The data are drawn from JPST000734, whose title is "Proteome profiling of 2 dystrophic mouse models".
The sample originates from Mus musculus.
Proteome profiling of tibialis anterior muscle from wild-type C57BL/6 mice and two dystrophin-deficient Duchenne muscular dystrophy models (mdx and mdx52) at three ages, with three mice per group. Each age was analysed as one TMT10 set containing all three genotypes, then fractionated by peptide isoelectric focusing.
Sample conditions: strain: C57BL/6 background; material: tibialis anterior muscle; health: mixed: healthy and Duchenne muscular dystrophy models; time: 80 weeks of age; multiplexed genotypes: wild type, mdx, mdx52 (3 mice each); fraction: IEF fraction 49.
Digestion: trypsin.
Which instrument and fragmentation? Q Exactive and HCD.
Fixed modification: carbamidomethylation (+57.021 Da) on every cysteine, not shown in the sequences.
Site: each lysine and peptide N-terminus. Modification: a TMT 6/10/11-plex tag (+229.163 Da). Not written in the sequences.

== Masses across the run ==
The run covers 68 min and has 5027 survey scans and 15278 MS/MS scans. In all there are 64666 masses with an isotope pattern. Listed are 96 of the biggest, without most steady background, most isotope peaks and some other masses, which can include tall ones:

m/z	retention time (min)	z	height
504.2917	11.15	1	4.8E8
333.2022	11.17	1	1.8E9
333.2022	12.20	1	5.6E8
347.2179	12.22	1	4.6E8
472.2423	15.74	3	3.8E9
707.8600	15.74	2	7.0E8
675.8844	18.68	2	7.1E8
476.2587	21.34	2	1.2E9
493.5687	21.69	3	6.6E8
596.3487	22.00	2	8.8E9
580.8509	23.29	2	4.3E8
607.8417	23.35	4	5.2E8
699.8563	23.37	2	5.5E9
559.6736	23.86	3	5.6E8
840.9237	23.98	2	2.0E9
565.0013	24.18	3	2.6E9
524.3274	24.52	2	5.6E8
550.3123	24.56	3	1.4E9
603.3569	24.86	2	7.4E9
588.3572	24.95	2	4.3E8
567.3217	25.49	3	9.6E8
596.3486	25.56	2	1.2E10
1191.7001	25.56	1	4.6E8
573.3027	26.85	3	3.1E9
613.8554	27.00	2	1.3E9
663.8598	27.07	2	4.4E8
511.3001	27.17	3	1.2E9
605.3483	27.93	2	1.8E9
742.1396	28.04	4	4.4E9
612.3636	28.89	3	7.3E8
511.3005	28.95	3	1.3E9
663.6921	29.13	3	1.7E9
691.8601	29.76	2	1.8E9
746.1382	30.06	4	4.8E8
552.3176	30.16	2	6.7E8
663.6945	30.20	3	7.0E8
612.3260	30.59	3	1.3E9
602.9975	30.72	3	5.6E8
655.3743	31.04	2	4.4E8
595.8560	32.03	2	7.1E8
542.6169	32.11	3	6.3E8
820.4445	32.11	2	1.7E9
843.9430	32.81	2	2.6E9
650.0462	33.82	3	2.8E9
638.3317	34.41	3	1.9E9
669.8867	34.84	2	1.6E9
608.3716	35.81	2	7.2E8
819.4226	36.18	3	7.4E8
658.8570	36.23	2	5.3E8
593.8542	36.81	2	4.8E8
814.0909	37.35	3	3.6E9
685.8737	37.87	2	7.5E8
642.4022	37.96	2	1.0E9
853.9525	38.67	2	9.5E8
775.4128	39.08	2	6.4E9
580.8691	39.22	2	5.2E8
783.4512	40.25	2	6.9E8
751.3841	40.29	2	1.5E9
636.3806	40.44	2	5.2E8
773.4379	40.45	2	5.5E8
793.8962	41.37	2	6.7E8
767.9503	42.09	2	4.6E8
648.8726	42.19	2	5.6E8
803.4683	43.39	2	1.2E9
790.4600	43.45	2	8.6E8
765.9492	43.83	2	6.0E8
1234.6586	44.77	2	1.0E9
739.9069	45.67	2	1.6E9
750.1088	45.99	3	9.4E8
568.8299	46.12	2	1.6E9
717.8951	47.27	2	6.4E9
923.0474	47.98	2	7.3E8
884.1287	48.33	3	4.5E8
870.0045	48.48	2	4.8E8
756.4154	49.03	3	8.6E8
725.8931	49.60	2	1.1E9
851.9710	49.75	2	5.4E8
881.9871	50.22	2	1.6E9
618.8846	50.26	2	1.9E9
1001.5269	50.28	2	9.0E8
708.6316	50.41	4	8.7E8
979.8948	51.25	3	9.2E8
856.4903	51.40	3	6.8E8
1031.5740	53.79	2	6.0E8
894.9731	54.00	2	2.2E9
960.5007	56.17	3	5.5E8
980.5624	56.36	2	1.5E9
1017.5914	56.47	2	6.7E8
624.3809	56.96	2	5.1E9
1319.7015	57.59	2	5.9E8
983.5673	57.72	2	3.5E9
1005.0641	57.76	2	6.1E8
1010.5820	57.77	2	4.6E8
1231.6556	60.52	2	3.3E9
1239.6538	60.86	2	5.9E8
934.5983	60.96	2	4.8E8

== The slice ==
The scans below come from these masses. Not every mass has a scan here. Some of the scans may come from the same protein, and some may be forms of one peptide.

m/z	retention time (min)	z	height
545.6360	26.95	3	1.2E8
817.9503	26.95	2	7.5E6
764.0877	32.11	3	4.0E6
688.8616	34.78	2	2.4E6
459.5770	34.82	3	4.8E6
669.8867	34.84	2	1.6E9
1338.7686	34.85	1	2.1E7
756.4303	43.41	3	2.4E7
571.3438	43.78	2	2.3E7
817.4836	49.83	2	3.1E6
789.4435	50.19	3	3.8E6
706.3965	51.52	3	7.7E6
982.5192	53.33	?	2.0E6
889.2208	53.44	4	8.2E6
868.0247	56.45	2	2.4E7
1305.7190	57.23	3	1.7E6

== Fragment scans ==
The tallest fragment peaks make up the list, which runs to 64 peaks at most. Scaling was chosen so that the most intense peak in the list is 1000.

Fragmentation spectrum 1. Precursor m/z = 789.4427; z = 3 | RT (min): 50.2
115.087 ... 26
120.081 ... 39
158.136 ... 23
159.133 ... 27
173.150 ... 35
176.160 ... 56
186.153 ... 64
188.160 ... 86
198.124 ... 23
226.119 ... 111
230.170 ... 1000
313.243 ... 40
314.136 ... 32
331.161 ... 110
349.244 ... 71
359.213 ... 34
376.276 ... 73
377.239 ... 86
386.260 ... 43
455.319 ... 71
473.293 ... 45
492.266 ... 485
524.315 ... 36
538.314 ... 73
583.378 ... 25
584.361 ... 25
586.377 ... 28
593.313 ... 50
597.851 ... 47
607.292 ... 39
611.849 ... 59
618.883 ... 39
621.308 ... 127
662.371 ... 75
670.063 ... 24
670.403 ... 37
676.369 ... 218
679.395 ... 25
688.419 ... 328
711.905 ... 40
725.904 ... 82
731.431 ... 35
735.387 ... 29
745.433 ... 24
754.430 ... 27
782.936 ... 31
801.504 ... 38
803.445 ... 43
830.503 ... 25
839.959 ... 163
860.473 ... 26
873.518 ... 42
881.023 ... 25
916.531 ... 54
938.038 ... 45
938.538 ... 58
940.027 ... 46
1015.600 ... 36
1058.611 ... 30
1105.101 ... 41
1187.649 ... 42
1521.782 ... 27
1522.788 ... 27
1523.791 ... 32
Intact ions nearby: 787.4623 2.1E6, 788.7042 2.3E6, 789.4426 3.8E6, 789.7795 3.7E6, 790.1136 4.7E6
Shortlist: no confident match

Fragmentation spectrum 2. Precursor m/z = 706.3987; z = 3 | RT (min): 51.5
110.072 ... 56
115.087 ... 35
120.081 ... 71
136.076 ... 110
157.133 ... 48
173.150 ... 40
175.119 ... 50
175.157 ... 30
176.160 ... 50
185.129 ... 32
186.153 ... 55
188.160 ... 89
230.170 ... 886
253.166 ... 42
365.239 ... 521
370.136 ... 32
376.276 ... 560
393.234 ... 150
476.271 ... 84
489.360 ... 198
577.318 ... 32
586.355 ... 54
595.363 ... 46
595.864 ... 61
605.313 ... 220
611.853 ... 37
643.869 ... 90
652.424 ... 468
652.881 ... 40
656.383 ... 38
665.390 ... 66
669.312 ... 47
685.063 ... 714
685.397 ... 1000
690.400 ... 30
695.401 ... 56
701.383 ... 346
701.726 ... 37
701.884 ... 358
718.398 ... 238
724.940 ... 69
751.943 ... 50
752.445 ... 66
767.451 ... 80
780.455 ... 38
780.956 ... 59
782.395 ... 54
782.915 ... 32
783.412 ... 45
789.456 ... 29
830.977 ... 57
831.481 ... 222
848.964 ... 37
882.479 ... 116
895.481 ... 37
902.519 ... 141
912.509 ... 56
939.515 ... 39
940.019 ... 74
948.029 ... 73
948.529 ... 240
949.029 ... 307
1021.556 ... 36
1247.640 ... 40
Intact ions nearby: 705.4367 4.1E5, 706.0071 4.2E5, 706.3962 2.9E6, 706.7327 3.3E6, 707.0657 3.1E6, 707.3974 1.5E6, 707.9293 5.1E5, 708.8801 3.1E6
Shortlist:
- YM[Oxidation]ELLALRDDYIK	99%
From: Myotubularin (Mtm1, Q9Z2C5)
Matched peaks: y1 (376.28) | y2 (489.36) | y3 (652.42) | y4 (767.45) | y5 (882.48) | y8^2+ (611.85) | y10^2+ (724.94) | y11^2+ (789.46) | b1 (393.23) | b3 (669.31) | b4 (782.40) | b5 (895.48) | y6-NH3 (1021.56) | y11-H2O^2+ (780.46) | b2-CH4SO (476.27) | b3-CH4SO (605.31) | b4-CH4SO (718.40) | b5-CH4SO (831.48) | b6-CH4SO (902.52) | a1 (365.24) | precursor-CH4SO^3+ (685.06) | imm(Y) (136.08) | tag ion (230.17) | precursor-CH4SO^3+ isotope (685.40) | y11-H2O^2+ isotope (780.96)

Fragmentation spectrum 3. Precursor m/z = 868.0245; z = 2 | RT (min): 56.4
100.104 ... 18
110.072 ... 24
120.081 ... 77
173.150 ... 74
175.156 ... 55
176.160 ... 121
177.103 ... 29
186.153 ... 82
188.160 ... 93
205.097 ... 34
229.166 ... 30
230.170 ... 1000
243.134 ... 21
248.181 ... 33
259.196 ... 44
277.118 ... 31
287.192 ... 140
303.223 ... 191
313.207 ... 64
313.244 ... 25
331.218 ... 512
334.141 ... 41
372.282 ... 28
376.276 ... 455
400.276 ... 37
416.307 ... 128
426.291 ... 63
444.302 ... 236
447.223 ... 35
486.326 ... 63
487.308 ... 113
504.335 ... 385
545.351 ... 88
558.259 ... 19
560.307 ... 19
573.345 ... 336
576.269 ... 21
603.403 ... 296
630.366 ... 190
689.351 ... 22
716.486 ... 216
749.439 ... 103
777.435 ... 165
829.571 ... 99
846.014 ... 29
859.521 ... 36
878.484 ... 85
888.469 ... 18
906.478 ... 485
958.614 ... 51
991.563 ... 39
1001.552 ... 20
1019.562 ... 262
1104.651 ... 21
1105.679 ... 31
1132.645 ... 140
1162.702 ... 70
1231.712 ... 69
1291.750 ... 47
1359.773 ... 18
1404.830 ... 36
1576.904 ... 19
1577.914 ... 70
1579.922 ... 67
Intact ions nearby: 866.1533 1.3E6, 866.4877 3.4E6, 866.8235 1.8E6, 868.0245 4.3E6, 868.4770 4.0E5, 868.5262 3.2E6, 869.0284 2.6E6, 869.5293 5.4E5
Shortlist:
- TIEGFEILVQK	99%
From: Myotubularin (Mtm1, Q9Z2C5)
Matched peaks: y1 (376.28) | y2 (504.34) | y3 (603.40) | y4 (716.49) | y5 (829.57) | y6 (958.61) | y7 (1105.68) | y8 (1162.70) | y9 (1291.75) | y10 (1404.83) | b1 (331.22) | b2 (444.30) | b3 (573.35) | b4 (630.37) | b5 (777.44) | b6 (906.48) | b7 (1019.56) | b8 (1132.65) | b9 (1231.71) | b10 (1359.77) | y2-H2O (486.33) | y2-NH3 (487.31) | b2-H2O (426.29) | b6-H2O (888.47) | b7-H2O (1001.55) | a1 (303.22) | a2 (416.31) | a3 (545.35) | a5 (749.44) | a6 (878.48) | a7 (991.56) | a8 (1104.65) | int GF-CO (177.10) | int GF (205.10) | int IE (243.13) | int FE (277.12) | int EGF (334.14) | int IEGF (447.22) | imm(F) (120.08) | tag ion (230.17)

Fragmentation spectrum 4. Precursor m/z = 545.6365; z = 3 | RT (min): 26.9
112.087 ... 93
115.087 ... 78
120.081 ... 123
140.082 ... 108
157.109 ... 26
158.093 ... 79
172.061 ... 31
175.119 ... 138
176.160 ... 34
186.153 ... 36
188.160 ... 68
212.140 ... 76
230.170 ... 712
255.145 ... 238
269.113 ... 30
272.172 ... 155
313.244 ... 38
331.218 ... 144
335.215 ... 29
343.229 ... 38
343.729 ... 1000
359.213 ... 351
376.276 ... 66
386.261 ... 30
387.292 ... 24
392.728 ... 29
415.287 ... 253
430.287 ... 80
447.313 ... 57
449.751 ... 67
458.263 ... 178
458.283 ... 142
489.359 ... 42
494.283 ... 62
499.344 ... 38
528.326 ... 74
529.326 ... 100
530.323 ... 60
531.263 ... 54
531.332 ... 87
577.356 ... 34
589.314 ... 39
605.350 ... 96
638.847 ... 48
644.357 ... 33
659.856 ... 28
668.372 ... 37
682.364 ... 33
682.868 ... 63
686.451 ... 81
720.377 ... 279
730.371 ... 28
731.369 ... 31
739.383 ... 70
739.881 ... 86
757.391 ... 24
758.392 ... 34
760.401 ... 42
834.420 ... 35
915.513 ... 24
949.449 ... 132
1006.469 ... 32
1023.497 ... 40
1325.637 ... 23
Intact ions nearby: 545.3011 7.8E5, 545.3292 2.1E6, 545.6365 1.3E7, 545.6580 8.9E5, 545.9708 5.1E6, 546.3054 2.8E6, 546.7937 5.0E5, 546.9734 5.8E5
Shortlist:
- EVFDNDGKPR	99%
From: Protein phosphatase 3 catalytic subunit alpha (Ppp3ca, P63328)
Matched peaks: y1 (175.12) | y2 (272.17) | y4 (686.45) | y4^2+ (343.73) | y6 (915.51) | y6^2+ (458.26) | y8^2+ (589.31) | y9^2+ (638.85) | b1 (359.21) | b2 (458.28) | b3 (605.35) | b4 (720.38) | b5 (834.42) | b6 (949.45) | b7 (1006.47) | b8^2+ (682.36) | y1-H2O (157.11) | y1-NH3 (158.09) | y2-NH3 (255.15) | y4-NH3^2+ (335.22) | y5-NH3^2+ (392.73) | y6-NH3^2+ (449.75) | a1 (331.22) | a2 (430.29) | a3 (577.36) | int GK-CO (387.29) | int GK (415.29) | int NDGK (644.36) | imm(R-NH3) (112.09) | imm(F) (120.08) | tag ion (230.17)

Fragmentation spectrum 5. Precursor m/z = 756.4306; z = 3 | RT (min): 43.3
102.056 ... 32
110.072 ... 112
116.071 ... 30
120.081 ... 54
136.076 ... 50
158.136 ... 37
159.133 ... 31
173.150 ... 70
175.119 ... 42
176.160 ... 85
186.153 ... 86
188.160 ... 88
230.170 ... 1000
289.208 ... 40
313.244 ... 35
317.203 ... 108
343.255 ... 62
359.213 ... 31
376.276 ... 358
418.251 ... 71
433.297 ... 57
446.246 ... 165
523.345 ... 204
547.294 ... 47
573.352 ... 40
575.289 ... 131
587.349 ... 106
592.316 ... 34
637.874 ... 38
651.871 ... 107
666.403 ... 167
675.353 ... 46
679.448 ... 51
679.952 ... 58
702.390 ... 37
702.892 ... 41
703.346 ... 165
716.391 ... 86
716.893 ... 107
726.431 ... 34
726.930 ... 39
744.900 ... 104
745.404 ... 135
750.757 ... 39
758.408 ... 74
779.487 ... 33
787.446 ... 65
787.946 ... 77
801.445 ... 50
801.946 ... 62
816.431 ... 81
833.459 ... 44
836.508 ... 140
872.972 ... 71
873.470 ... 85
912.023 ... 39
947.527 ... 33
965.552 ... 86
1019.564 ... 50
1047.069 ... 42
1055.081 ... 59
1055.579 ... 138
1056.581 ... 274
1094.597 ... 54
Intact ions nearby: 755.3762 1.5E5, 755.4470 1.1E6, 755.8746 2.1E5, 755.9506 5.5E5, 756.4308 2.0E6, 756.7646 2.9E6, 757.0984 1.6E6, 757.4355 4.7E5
Shortlist:
- SEEQLKEEGIE[Methyl]FK	90%
From: Dihydrolipoyl dehydrogenase, mitochondrial (Dld, O08749)
Matched peaks: y1 (376.28) | y2 (523.35) | y3 (666.40) | y4 (779.49) | y5 (836.51) | y6 (965.55) | y7 (1094.60) | y8^2+ (726.43) | b1 (317.20) | b2 (446.25) | b3 (575.29) | b4 (703.35) | b5 (816.43) | b6^2+ (587.35) | b7^2+ (651.87) | b8^2+ (716.39) | b9^2+ (744.90) | b10^2+ (801.45) | b11^2+ (872.97) | a1 (289.21) | a2 (418.25) | a3 (547.29) | a4 (675.35) | precursor-NH3^3+ (750.76) | imm(E) (102.06) | imm(F) (120.08) | tag ion (230.17) | b8^2+ isotope (716.89) | y8^2+ isotope (726.93) | b9^2+ isotope (745.40) | b10^2+ isotope (801.95) | b11^2+ isotope (873.47)

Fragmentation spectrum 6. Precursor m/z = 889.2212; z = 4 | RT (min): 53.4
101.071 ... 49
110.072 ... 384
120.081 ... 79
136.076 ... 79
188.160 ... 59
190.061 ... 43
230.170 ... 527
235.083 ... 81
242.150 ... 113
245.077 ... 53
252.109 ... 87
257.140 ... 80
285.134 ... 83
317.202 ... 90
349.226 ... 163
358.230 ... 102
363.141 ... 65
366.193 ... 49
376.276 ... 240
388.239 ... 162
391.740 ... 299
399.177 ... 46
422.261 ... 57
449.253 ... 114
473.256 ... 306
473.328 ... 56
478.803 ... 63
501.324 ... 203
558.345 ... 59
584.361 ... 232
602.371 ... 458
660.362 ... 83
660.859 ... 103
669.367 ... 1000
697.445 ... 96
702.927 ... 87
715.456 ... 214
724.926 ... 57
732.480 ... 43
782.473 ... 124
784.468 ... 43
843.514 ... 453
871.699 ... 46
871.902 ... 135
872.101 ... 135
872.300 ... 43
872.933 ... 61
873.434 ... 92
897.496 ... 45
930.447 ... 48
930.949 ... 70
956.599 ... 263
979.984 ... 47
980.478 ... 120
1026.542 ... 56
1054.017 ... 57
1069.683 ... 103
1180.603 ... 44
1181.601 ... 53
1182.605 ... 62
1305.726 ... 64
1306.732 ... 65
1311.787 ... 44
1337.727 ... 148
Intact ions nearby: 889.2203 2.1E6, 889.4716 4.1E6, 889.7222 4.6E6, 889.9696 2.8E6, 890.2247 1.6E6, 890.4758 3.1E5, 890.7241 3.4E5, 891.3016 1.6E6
Shortlist:
- SALTIQLIQNHFVDEYDPTIEDSYRK	99%
From: GTPase KRas (Kras, P32883) (or a close relative)
Matched peaks: y1 (376.28) | y4 (782.47) | y4^2+ (391.74) | y5 (897.50) | y5^2+ (449.25) | y6 (1026.54) | y9 (1337.73) | y9^2+ (669.37) | y12^2+ (872.93) | y13^2+ (930.45) | y14^2+ (979.98) | b1 (317.20) | b2 (388.24) | b3 (501.32) | b4 (602.37) | b5 (715.46) | b6 (843.51) | b7 (956.60) | b8 (1069.68) | b10 (1311.79) | b11^2+ (724.93) | y9-H2O^2+ (660.36) | y9-NH3^2+ (660.86) | b4-H2O (584.36) | b5-H2O (697.45) | a3 (473.33) | int IQ (242.15) | int DE (245.08) | int NH (252.11) | int HF-CO (257.14) | int HF (285.13) | int NHF (399.18) | imm(Q) (101.07) | imm(H) (110.07) | imm(F) (120.08) | imm(Y) (136.08) | tag ion (230.17) | y12^2+ isotope (873.43) | y13^2+ isotope (930.95)

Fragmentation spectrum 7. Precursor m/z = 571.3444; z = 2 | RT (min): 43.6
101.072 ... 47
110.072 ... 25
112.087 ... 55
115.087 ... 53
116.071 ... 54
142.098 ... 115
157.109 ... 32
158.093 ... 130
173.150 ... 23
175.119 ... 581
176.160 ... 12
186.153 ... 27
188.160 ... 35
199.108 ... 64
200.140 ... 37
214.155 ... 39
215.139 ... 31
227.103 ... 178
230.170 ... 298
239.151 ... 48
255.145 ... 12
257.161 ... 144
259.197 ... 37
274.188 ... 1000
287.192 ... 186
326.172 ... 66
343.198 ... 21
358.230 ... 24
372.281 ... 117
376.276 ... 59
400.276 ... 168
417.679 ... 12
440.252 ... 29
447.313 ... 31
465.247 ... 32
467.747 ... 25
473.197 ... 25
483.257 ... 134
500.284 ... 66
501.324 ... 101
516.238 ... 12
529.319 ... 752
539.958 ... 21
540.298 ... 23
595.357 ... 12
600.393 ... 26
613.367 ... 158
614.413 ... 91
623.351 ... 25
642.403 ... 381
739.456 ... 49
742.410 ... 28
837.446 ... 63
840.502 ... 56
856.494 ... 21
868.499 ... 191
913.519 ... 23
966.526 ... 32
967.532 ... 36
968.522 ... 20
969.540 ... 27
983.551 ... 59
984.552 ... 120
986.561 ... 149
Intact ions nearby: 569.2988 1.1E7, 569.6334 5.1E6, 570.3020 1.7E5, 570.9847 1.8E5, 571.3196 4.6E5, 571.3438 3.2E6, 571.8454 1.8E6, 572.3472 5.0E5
Shortlist:
- GIEIPEVR	99%
From: Dihydrolipoyl dehydrogenase, mitochondrial (Dld, O08749)
Matched peaks: y1 (175.12) | y2 (274.19) | y4 (500.28) | y5 (613.37) | y6 (742.41) | b1 (287.19) | b2 (400.28) | b3 (529.32) | b4 (642.40) | b5 (739.46) | b6 (868.50) | y1-H2O (157.11) | y1-NH3 (158.09) | y2-NH3 (257.16) | y4-NH3 (483.26) | y5-H2O (595.36) | a1 (259.20) | a2 (372.28) | a3 (501.32) | a4 (614.41) | a6 (840.50) | int PE-CO (199.11) | int PE (227.10) | int PEV (326.17) | imm(R-NH3) (112.09) | tag ion (230.17)

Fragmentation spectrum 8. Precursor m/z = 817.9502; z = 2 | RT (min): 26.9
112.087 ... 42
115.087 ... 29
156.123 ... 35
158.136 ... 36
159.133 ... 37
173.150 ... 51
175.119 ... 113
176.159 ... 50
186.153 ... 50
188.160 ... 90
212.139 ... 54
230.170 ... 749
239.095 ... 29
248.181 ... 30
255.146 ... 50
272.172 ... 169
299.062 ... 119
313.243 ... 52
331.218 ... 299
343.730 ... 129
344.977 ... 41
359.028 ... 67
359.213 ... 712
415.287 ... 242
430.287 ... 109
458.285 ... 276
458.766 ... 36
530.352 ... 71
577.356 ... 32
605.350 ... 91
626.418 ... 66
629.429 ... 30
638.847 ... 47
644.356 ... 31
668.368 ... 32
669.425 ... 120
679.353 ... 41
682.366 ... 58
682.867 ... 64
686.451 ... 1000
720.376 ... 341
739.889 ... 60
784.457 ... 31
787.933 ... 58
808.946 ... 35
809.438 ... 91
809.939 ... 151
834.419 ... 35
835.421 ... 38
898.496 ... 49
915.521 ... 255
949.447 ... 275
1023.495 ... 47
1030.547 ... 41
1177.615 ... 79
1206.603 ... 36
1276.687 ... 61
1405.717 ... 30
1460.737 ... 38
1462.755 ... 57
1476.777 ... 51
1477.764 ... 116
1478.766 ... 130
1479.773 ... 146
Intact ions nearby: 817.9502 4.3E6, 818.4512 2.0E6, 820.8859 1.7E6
Same neutral mass as scan 4, at another charge and at about the same time. Shared peaks include scan 4's b5, b6, b8^2+, y1, y2, y4, y6 and y9^2+.
Shortlist:
- EVFDNDGKPR	99%
From: Protein phosphatase 3 catalytic subunit alpha (Ppp3ca, P63328)
Matched peaks: y1 (175.12) | y2 (272.17) | y3 (629.43) | y4 (686.45) | y6 (915.52) | y7 (1030.55) | y8 (1177.62) | y9 (1276.69) | y9^2+ (638.85) | b1 (359.21) | b2 (458.29) | b3 (605.35) | b4 (720.38) | b5 (834.42) | b6 (949.45) | b8^2+ (682.37) | y2-NH3 (255.15) | y4-NH3 (669.43) | y5-NH3 (784.46) | y6-NH3 (898.50) | a1 (331.22) | a2 (430.29) | a3 (577.36) | precursor-H2O^2+ (808.95) | precursor-NH3^2+ (809.44) | int GK (415.29) | int NDGK (644.36) | imm(R-NH3) (112.09) | tag ion (230.17) | b8^2+ isotope (682.87) | precursor-NH3^2+ isotope (809.94)

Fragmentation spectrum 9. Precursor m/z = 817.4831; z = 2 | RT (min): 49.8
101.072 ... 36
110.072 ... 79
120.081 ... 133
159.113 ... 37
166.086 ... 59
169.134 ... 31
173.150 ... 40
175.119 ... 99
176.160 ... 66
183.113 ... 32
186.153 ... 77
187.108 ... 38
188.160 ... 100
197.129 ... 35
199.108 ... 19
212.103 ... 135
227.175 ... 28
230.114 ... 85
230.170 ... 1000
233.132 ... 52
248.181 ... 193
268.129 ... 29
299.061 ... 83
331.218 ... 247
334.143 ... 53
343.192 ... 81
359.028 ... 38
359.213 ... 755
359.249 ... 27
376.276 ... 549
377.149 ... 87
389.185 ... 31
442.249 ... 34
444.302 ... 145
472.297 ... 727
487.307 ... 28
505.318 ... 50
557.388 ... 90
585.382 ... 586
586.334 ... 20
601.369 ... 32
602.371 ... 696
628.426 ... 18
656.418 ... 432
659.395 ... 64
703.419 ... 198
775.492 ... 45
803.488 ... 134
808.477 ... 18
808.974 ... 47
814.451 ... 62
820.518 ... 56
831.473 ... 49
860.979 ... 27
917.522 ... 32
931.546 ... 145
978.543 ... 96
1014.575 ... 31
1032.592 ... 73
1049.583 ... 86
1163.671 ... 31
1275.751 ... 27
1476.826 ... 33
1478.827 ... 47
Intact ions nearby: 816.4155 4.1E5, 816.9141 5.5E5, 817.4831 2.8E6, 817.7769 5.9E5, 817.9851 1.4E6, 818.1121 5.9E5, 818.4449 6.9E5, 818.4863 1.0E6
Shortlist:
- ELLAFQTPEK	99%
From: Ubiquitin carboxyl-terminal hydrolase 9X (Usp9x, P70398)
Matched peaks: y1 (376.28) | y2 (505.32) | y3 (602.37) | y4 (703.42) | y5 (831.47) | y6 (978.54) | y7 (1049.58) | y9 (1275.75) | b1 (359.21) | b2 (472.30) | b3 (585.38) | b4 (656.42) | b5 (803.49) | b6 (931.55) | b7 (1032.59) | y1-NH3 (359.25) | y2-H2O (487.31) | y5-NH3 (814.45) | b7-H2O (1014.58) | a1 (331.22) | a2 (444.30) | a3 (557.39) | a4 (628.43) | a5 (775.49) | precursor-H2O^2+ (808.48) | precursor-NH3^2+ (808.97) | int TP (199.11) | int QT-H2O (212.10) | int LL (227.18) | int QT (230.11) | imm(Q) (101.07) | imm(F) (120.08) | tag ion (230.17)

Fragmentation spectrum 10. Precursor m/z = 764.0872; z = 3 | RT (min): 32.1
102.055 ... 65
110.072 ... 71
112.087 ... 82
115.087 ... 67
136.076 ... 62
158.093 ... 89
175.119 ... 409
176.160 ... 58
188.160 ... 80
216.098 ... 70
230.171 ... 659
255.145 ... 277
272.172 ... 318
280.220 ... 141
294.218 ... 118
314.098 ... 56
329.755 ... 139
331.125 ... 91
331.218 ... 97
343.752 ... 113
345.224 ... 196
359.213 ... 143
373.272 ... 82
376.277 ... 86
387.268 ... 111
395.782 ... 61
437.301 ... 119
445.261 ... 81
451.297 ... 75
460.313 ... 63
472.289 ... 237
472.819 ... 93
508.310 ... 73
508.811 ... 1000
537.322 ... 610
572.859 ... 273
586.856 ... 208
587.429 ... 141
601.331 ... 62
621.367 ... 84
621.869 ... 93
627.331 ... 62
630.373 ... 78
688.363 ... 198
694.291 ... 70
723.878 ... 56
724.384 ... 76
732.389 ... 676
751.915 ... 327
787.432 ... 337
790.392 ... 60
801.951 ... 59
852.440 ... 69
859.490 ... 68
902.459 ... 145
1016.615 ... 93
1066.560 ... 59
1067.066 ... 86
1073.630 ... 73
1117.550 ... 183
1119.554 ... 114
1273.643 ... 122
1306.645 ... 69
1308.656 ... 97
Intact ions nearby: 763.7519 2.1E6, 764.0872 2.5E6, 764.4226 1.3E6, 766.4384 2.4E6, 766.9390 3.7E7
Shortlist:
- KVSQDGVSQDVSETVPR as its M+1 isotope	99%
From: Myotubularin (Mtm1, Q9Z2C5)
Matched peaks: y1 (175.12) | y2 (272.17) | y4 (472.29) | y5 (601.33) | y6 (688.36) | y7 (787.43) | y8 (902.46) | y10 (1117.55) | y12 (1273.64) | b1 (587.43) | b1^2+ (294.22) | b2^2+ (343.75) | b3^2+ (387.27) | b4^2+ (451.30) | b5 (1016.62) | b5^2+ (508.81) | b6 (1073.63) | b6^2+ (537.32) | b7^2+ (586.86) | b8^2+ (630.37) | b10^2+ (751.92) | y1-NH3 (158.09) | y2-NH3 (255.15) | b8-H2O^2+ (621.37) | int SQ (216.10) | int SQD (331.13) | imm(E) (102.06) | imm(R-NH3) (112.09) | tag ion (230.17) | b8-H2O^2+ isotope (621.87)

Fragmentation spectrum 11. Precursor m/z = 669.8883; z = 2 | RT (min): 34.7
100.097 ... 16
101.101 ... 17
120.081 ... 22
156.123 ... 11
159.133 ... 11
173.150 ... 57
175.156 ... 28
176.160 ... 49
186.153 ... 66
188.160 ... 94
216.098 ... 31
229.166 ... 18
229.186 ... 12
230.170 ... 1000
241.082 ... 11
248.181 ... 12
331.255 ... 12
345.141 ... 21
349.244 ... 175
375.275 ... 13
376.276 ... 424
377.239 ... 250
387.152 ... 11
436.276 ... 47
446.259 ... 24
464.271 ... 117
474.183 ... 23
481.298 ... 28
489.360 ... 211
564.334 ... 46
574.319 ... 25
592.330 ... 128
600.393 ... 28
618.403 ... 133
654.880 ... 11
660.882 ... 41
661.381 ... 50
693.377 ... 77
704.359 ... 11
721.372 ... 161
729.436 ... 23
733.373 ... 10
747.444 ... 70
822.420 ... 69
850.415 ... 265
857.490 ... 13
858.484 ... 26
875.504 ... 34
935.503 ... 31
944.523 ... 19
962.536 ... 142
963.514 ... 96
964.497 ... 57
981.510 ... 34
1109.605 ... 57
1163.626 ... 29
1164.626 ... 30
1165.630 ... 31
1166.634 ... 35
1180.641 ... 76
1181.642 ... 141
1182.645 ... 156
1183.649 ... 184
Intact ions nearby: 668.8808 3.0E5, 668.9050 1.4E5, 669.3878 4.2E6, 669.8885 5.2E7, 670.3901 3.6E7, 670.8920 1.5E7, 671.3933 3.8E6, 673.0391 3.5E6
Shortlist:
- FSQEEIK	98%
From: Myosin regulatory light chain 11 (Myl11, P97457) (or a close relative)
Matched peaks: y1 (376.28) | y2 (489.36) | y3 (618.40) | y4 (747.44) | y5 (875.50) | y6 (962.54) | b1 (377.24) | b2 (464.27) | b3 (592.33) | b4 (721.37) | b5 (850.42) | y3-H2O (600.39) | y4-H2O (729.44) | y5-H2O (857.49) | y5-NH3 (858.48) | y6-H2O (944.52) | b2-H2O (446.26) | b3-H2O (574.32) | a1 (349.24) | a2 (436.28) | a3 (564.33) | a4 (693.38) | a5 (822.42) | precursor-H2O^2+ (660.88) | precursor-NH3^2+ (661.38) | int SQ (216.10) | int SQE (345.14) | int QEE (387.15) | int SQEE (474.18) | imm(F) (120.08) | tag ion (230.17)

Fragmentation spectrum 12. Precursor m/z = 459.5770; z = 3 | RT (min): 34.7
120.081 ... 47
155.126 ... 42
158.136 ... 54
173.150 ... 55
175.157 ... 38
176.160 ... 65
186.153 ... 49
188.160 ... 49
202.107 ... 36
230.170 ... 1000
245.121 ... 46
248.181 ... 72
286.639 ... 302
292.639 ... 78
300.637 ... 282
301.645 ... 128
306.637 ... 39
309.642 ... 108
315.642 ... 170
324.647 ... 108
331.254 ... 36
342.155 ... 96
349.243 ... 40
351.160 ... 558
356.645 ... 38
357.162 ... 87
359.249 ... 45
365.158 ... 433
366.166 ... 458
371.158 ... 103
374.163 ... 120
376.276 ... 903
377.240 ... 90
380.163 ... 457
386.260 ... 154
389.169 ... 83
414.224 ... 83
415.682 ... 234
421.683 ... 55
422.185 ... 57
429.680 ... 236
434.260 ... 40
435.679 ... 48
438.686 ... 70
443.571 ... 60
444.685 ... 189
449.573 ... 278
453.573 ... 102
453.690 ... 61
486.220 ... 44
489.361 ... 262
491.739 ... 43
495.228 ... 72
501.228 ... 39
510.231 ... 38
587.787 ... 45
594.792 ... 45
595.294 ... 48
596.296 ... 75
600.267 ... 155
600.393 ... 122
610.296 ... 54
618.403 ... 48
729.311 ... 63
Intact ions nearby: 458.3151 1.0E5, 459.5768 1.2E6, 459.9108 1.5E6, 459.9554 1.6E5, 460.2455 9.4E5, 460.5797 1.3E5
Against scan 11, the neutral mass is about 37.95 Da heavier. Recurring here: that scan's b1, y1, y2 and y3.
Shortlist:
- FSQEEIK and a calcium ion in place of two protons (+37.947 Da), position not fixed by the fragments	90%
From: Myosin regulatory light chain 11 (Myl11, P97457) (or a close relative)
Matched peaks: y1 (376.28) | y2 (489.36) | y3 (618.40) | b1 (377.24) | y1-NH3 (359.25) | y3-H2O (600.39) | y6-H2O^2+ (491.74) | a1 (349.24) | precursor-H2O^3+ (453.57) | imm(F) (120.08) | tag ion (230.17)

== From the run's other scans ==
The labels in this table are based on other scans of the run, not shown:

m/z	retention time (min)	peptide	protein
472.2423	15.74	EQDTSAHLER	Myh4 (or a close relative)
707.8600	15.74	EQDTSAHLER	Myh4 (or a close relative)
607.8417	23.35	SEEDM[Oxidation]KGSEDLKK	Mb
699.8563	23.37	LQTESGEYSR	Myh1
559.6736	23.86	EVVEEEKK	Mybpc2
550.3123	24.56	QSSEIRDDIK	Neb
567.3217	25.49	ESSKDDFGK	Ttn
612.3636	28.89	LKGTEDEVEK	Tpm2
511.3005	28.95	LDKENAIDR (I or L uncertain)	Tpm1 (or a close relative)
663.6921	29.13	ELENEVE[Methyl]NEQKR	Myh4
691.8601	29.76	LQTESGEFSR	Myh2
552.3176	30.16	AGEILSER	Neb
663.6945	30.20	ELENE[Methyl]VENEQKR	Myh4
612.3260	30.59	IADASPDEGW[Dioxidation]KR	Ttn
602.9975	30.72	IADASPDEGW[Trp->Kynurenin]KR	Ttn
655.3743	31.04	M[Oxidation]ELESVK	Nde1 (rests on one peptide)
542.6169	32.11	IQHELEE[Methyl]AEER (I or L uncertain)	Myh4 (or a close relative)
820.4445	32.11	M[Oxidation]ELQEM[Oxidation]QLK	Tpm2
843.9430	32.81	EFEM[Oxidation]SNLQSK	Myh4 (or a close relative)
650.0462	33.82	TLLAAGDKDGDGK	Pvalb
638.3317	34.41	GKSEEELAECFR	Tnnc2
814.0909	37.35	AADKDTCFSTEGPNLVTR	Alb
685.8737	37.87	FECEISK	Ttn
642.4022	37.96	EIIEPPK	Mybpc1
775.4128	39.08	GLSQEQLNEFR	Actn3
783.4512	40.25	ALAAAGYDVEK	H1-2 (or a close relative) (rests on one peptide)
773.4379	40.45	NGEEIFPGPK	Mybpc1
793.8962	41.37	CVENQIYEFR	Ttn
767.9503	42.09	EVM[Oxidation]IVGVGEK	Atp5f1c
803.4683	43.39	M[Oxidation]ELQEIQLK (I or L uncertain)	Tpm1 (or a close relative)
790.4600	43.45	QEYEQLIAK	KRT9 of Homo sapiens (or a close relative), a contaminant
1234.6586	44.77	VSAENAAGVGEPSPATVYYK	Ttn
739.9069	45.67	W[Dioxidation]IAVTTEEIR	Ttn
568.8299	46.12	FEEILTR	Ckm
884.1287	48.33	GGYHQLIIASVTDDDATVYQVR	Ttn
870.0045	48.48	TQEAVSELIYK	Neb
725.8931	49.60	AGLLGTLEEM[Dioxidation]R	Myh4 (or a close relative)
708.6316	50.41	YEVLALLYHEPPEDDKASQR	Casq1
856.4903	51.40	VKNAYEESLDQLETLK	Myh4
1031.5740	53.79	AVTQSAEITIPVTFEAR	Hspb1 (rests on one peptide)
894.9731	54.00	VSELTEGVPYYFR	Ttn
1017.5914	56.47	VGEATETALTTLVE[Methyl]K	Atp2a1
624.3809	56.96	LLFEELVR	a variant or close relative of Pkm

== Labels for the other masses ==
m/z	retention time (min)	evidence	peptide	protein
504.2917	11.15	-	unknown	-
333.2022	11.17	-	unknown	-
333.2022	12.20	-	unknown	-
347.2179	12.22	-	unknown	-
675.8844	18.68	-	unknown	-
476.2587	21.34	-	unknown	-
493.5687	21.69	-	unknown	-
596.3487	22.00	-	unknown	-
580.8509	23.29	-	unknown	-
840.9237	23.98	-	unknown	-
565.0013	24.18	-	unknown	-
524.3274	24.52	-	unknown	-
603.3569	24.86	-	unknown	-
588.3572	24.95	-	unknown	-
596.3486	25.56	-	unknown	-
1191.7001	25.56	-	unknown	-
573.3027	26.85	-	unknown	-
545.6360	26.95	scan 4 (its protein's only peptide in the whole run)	EVFDNDGKPR	Ppp3ca (rests on one peptide)
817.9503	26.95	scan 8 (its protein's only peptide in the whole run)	EVFDNDGKPR	Ppp3ca (rests on one peptide)
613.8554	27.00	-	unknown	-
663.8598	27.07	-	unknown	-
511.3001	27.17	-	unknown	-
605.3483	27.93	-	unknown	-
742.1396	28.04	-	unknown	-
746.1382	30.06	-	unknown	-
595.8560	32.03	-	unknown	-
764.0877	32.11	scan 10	KVSQDGVSQDVSETVPR as its M+1 isotope	Mtm1
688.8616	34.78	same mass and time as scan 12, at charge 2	FSQEEIK plus a calcium ion in place of two protons (+37.947 Da), site not determined	Myl11 (or a close relative)
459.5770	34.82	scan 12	FSQEEIK + a calcium ion in place of two protons (+37.947 Da) (site open)	Myl11 (or a close relative)
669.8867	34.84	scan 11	FSQEEIK	Myl11 (or a close relative)
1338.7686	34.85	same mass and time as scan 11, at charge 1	FSQEEIK	Myl11 (or a close relative)
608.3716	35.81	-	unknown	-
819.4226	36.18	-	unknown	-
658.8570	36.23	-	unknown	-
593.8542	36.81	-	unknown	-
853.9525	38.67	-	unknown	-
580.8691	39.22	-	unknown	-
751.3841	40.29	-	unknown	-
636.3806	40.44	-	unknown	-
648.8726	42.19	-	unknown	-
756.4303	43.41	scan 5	SEEQLKEEGIE[Methyl]FK	Dld
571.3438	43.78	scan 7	GIEIPEVR	Dld
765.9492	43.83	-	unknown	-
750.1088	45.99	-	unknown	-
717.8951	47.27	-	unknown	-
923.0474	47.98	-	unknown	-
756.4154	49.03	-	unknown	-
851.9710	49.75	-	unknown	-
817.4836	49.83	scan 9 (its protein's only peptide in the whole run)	ELLAFQTPEK	Usp9x (rests on one peptide)
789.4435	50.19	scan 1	unknown	-
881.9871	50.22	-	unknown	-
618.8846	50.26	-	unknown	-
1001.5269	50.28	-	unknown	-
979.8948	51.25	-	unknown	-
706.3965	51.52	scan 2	YM[Oxidation]ELLALRDDYIK	Mtm1
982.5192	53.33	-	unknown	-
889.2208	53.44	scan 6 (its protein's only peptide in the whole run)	SALTIQLIQNHFVDEYDPTIEDSYRK	Kras (or a close relative) (rests on one peptide)
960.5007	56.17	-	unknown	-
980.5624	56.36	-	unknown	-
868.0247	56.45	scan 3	TIEGFEILVQK	Mtm1
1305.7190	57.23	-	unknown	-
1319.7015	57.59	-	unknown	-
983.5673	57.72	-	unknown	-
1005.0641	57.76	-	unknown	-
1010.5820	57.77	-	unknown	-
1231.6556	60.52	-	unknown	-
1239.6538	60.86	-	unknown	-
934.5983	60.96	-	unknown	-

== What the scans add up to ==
- Scans 2, 3 and 10: 3 peptides of Myotubularin (Mtm1, Q9Z2C5). These scans cover residues 21-37, 399-409 and 557-569 of its 603 residues.
- Scans 5 and 7: 2 peptides of Dihydrolipoyl dehydrogenase, mitochondrial (Dld, O08749). These scans cover residues 110-117 and 405-417 of its 509 residues.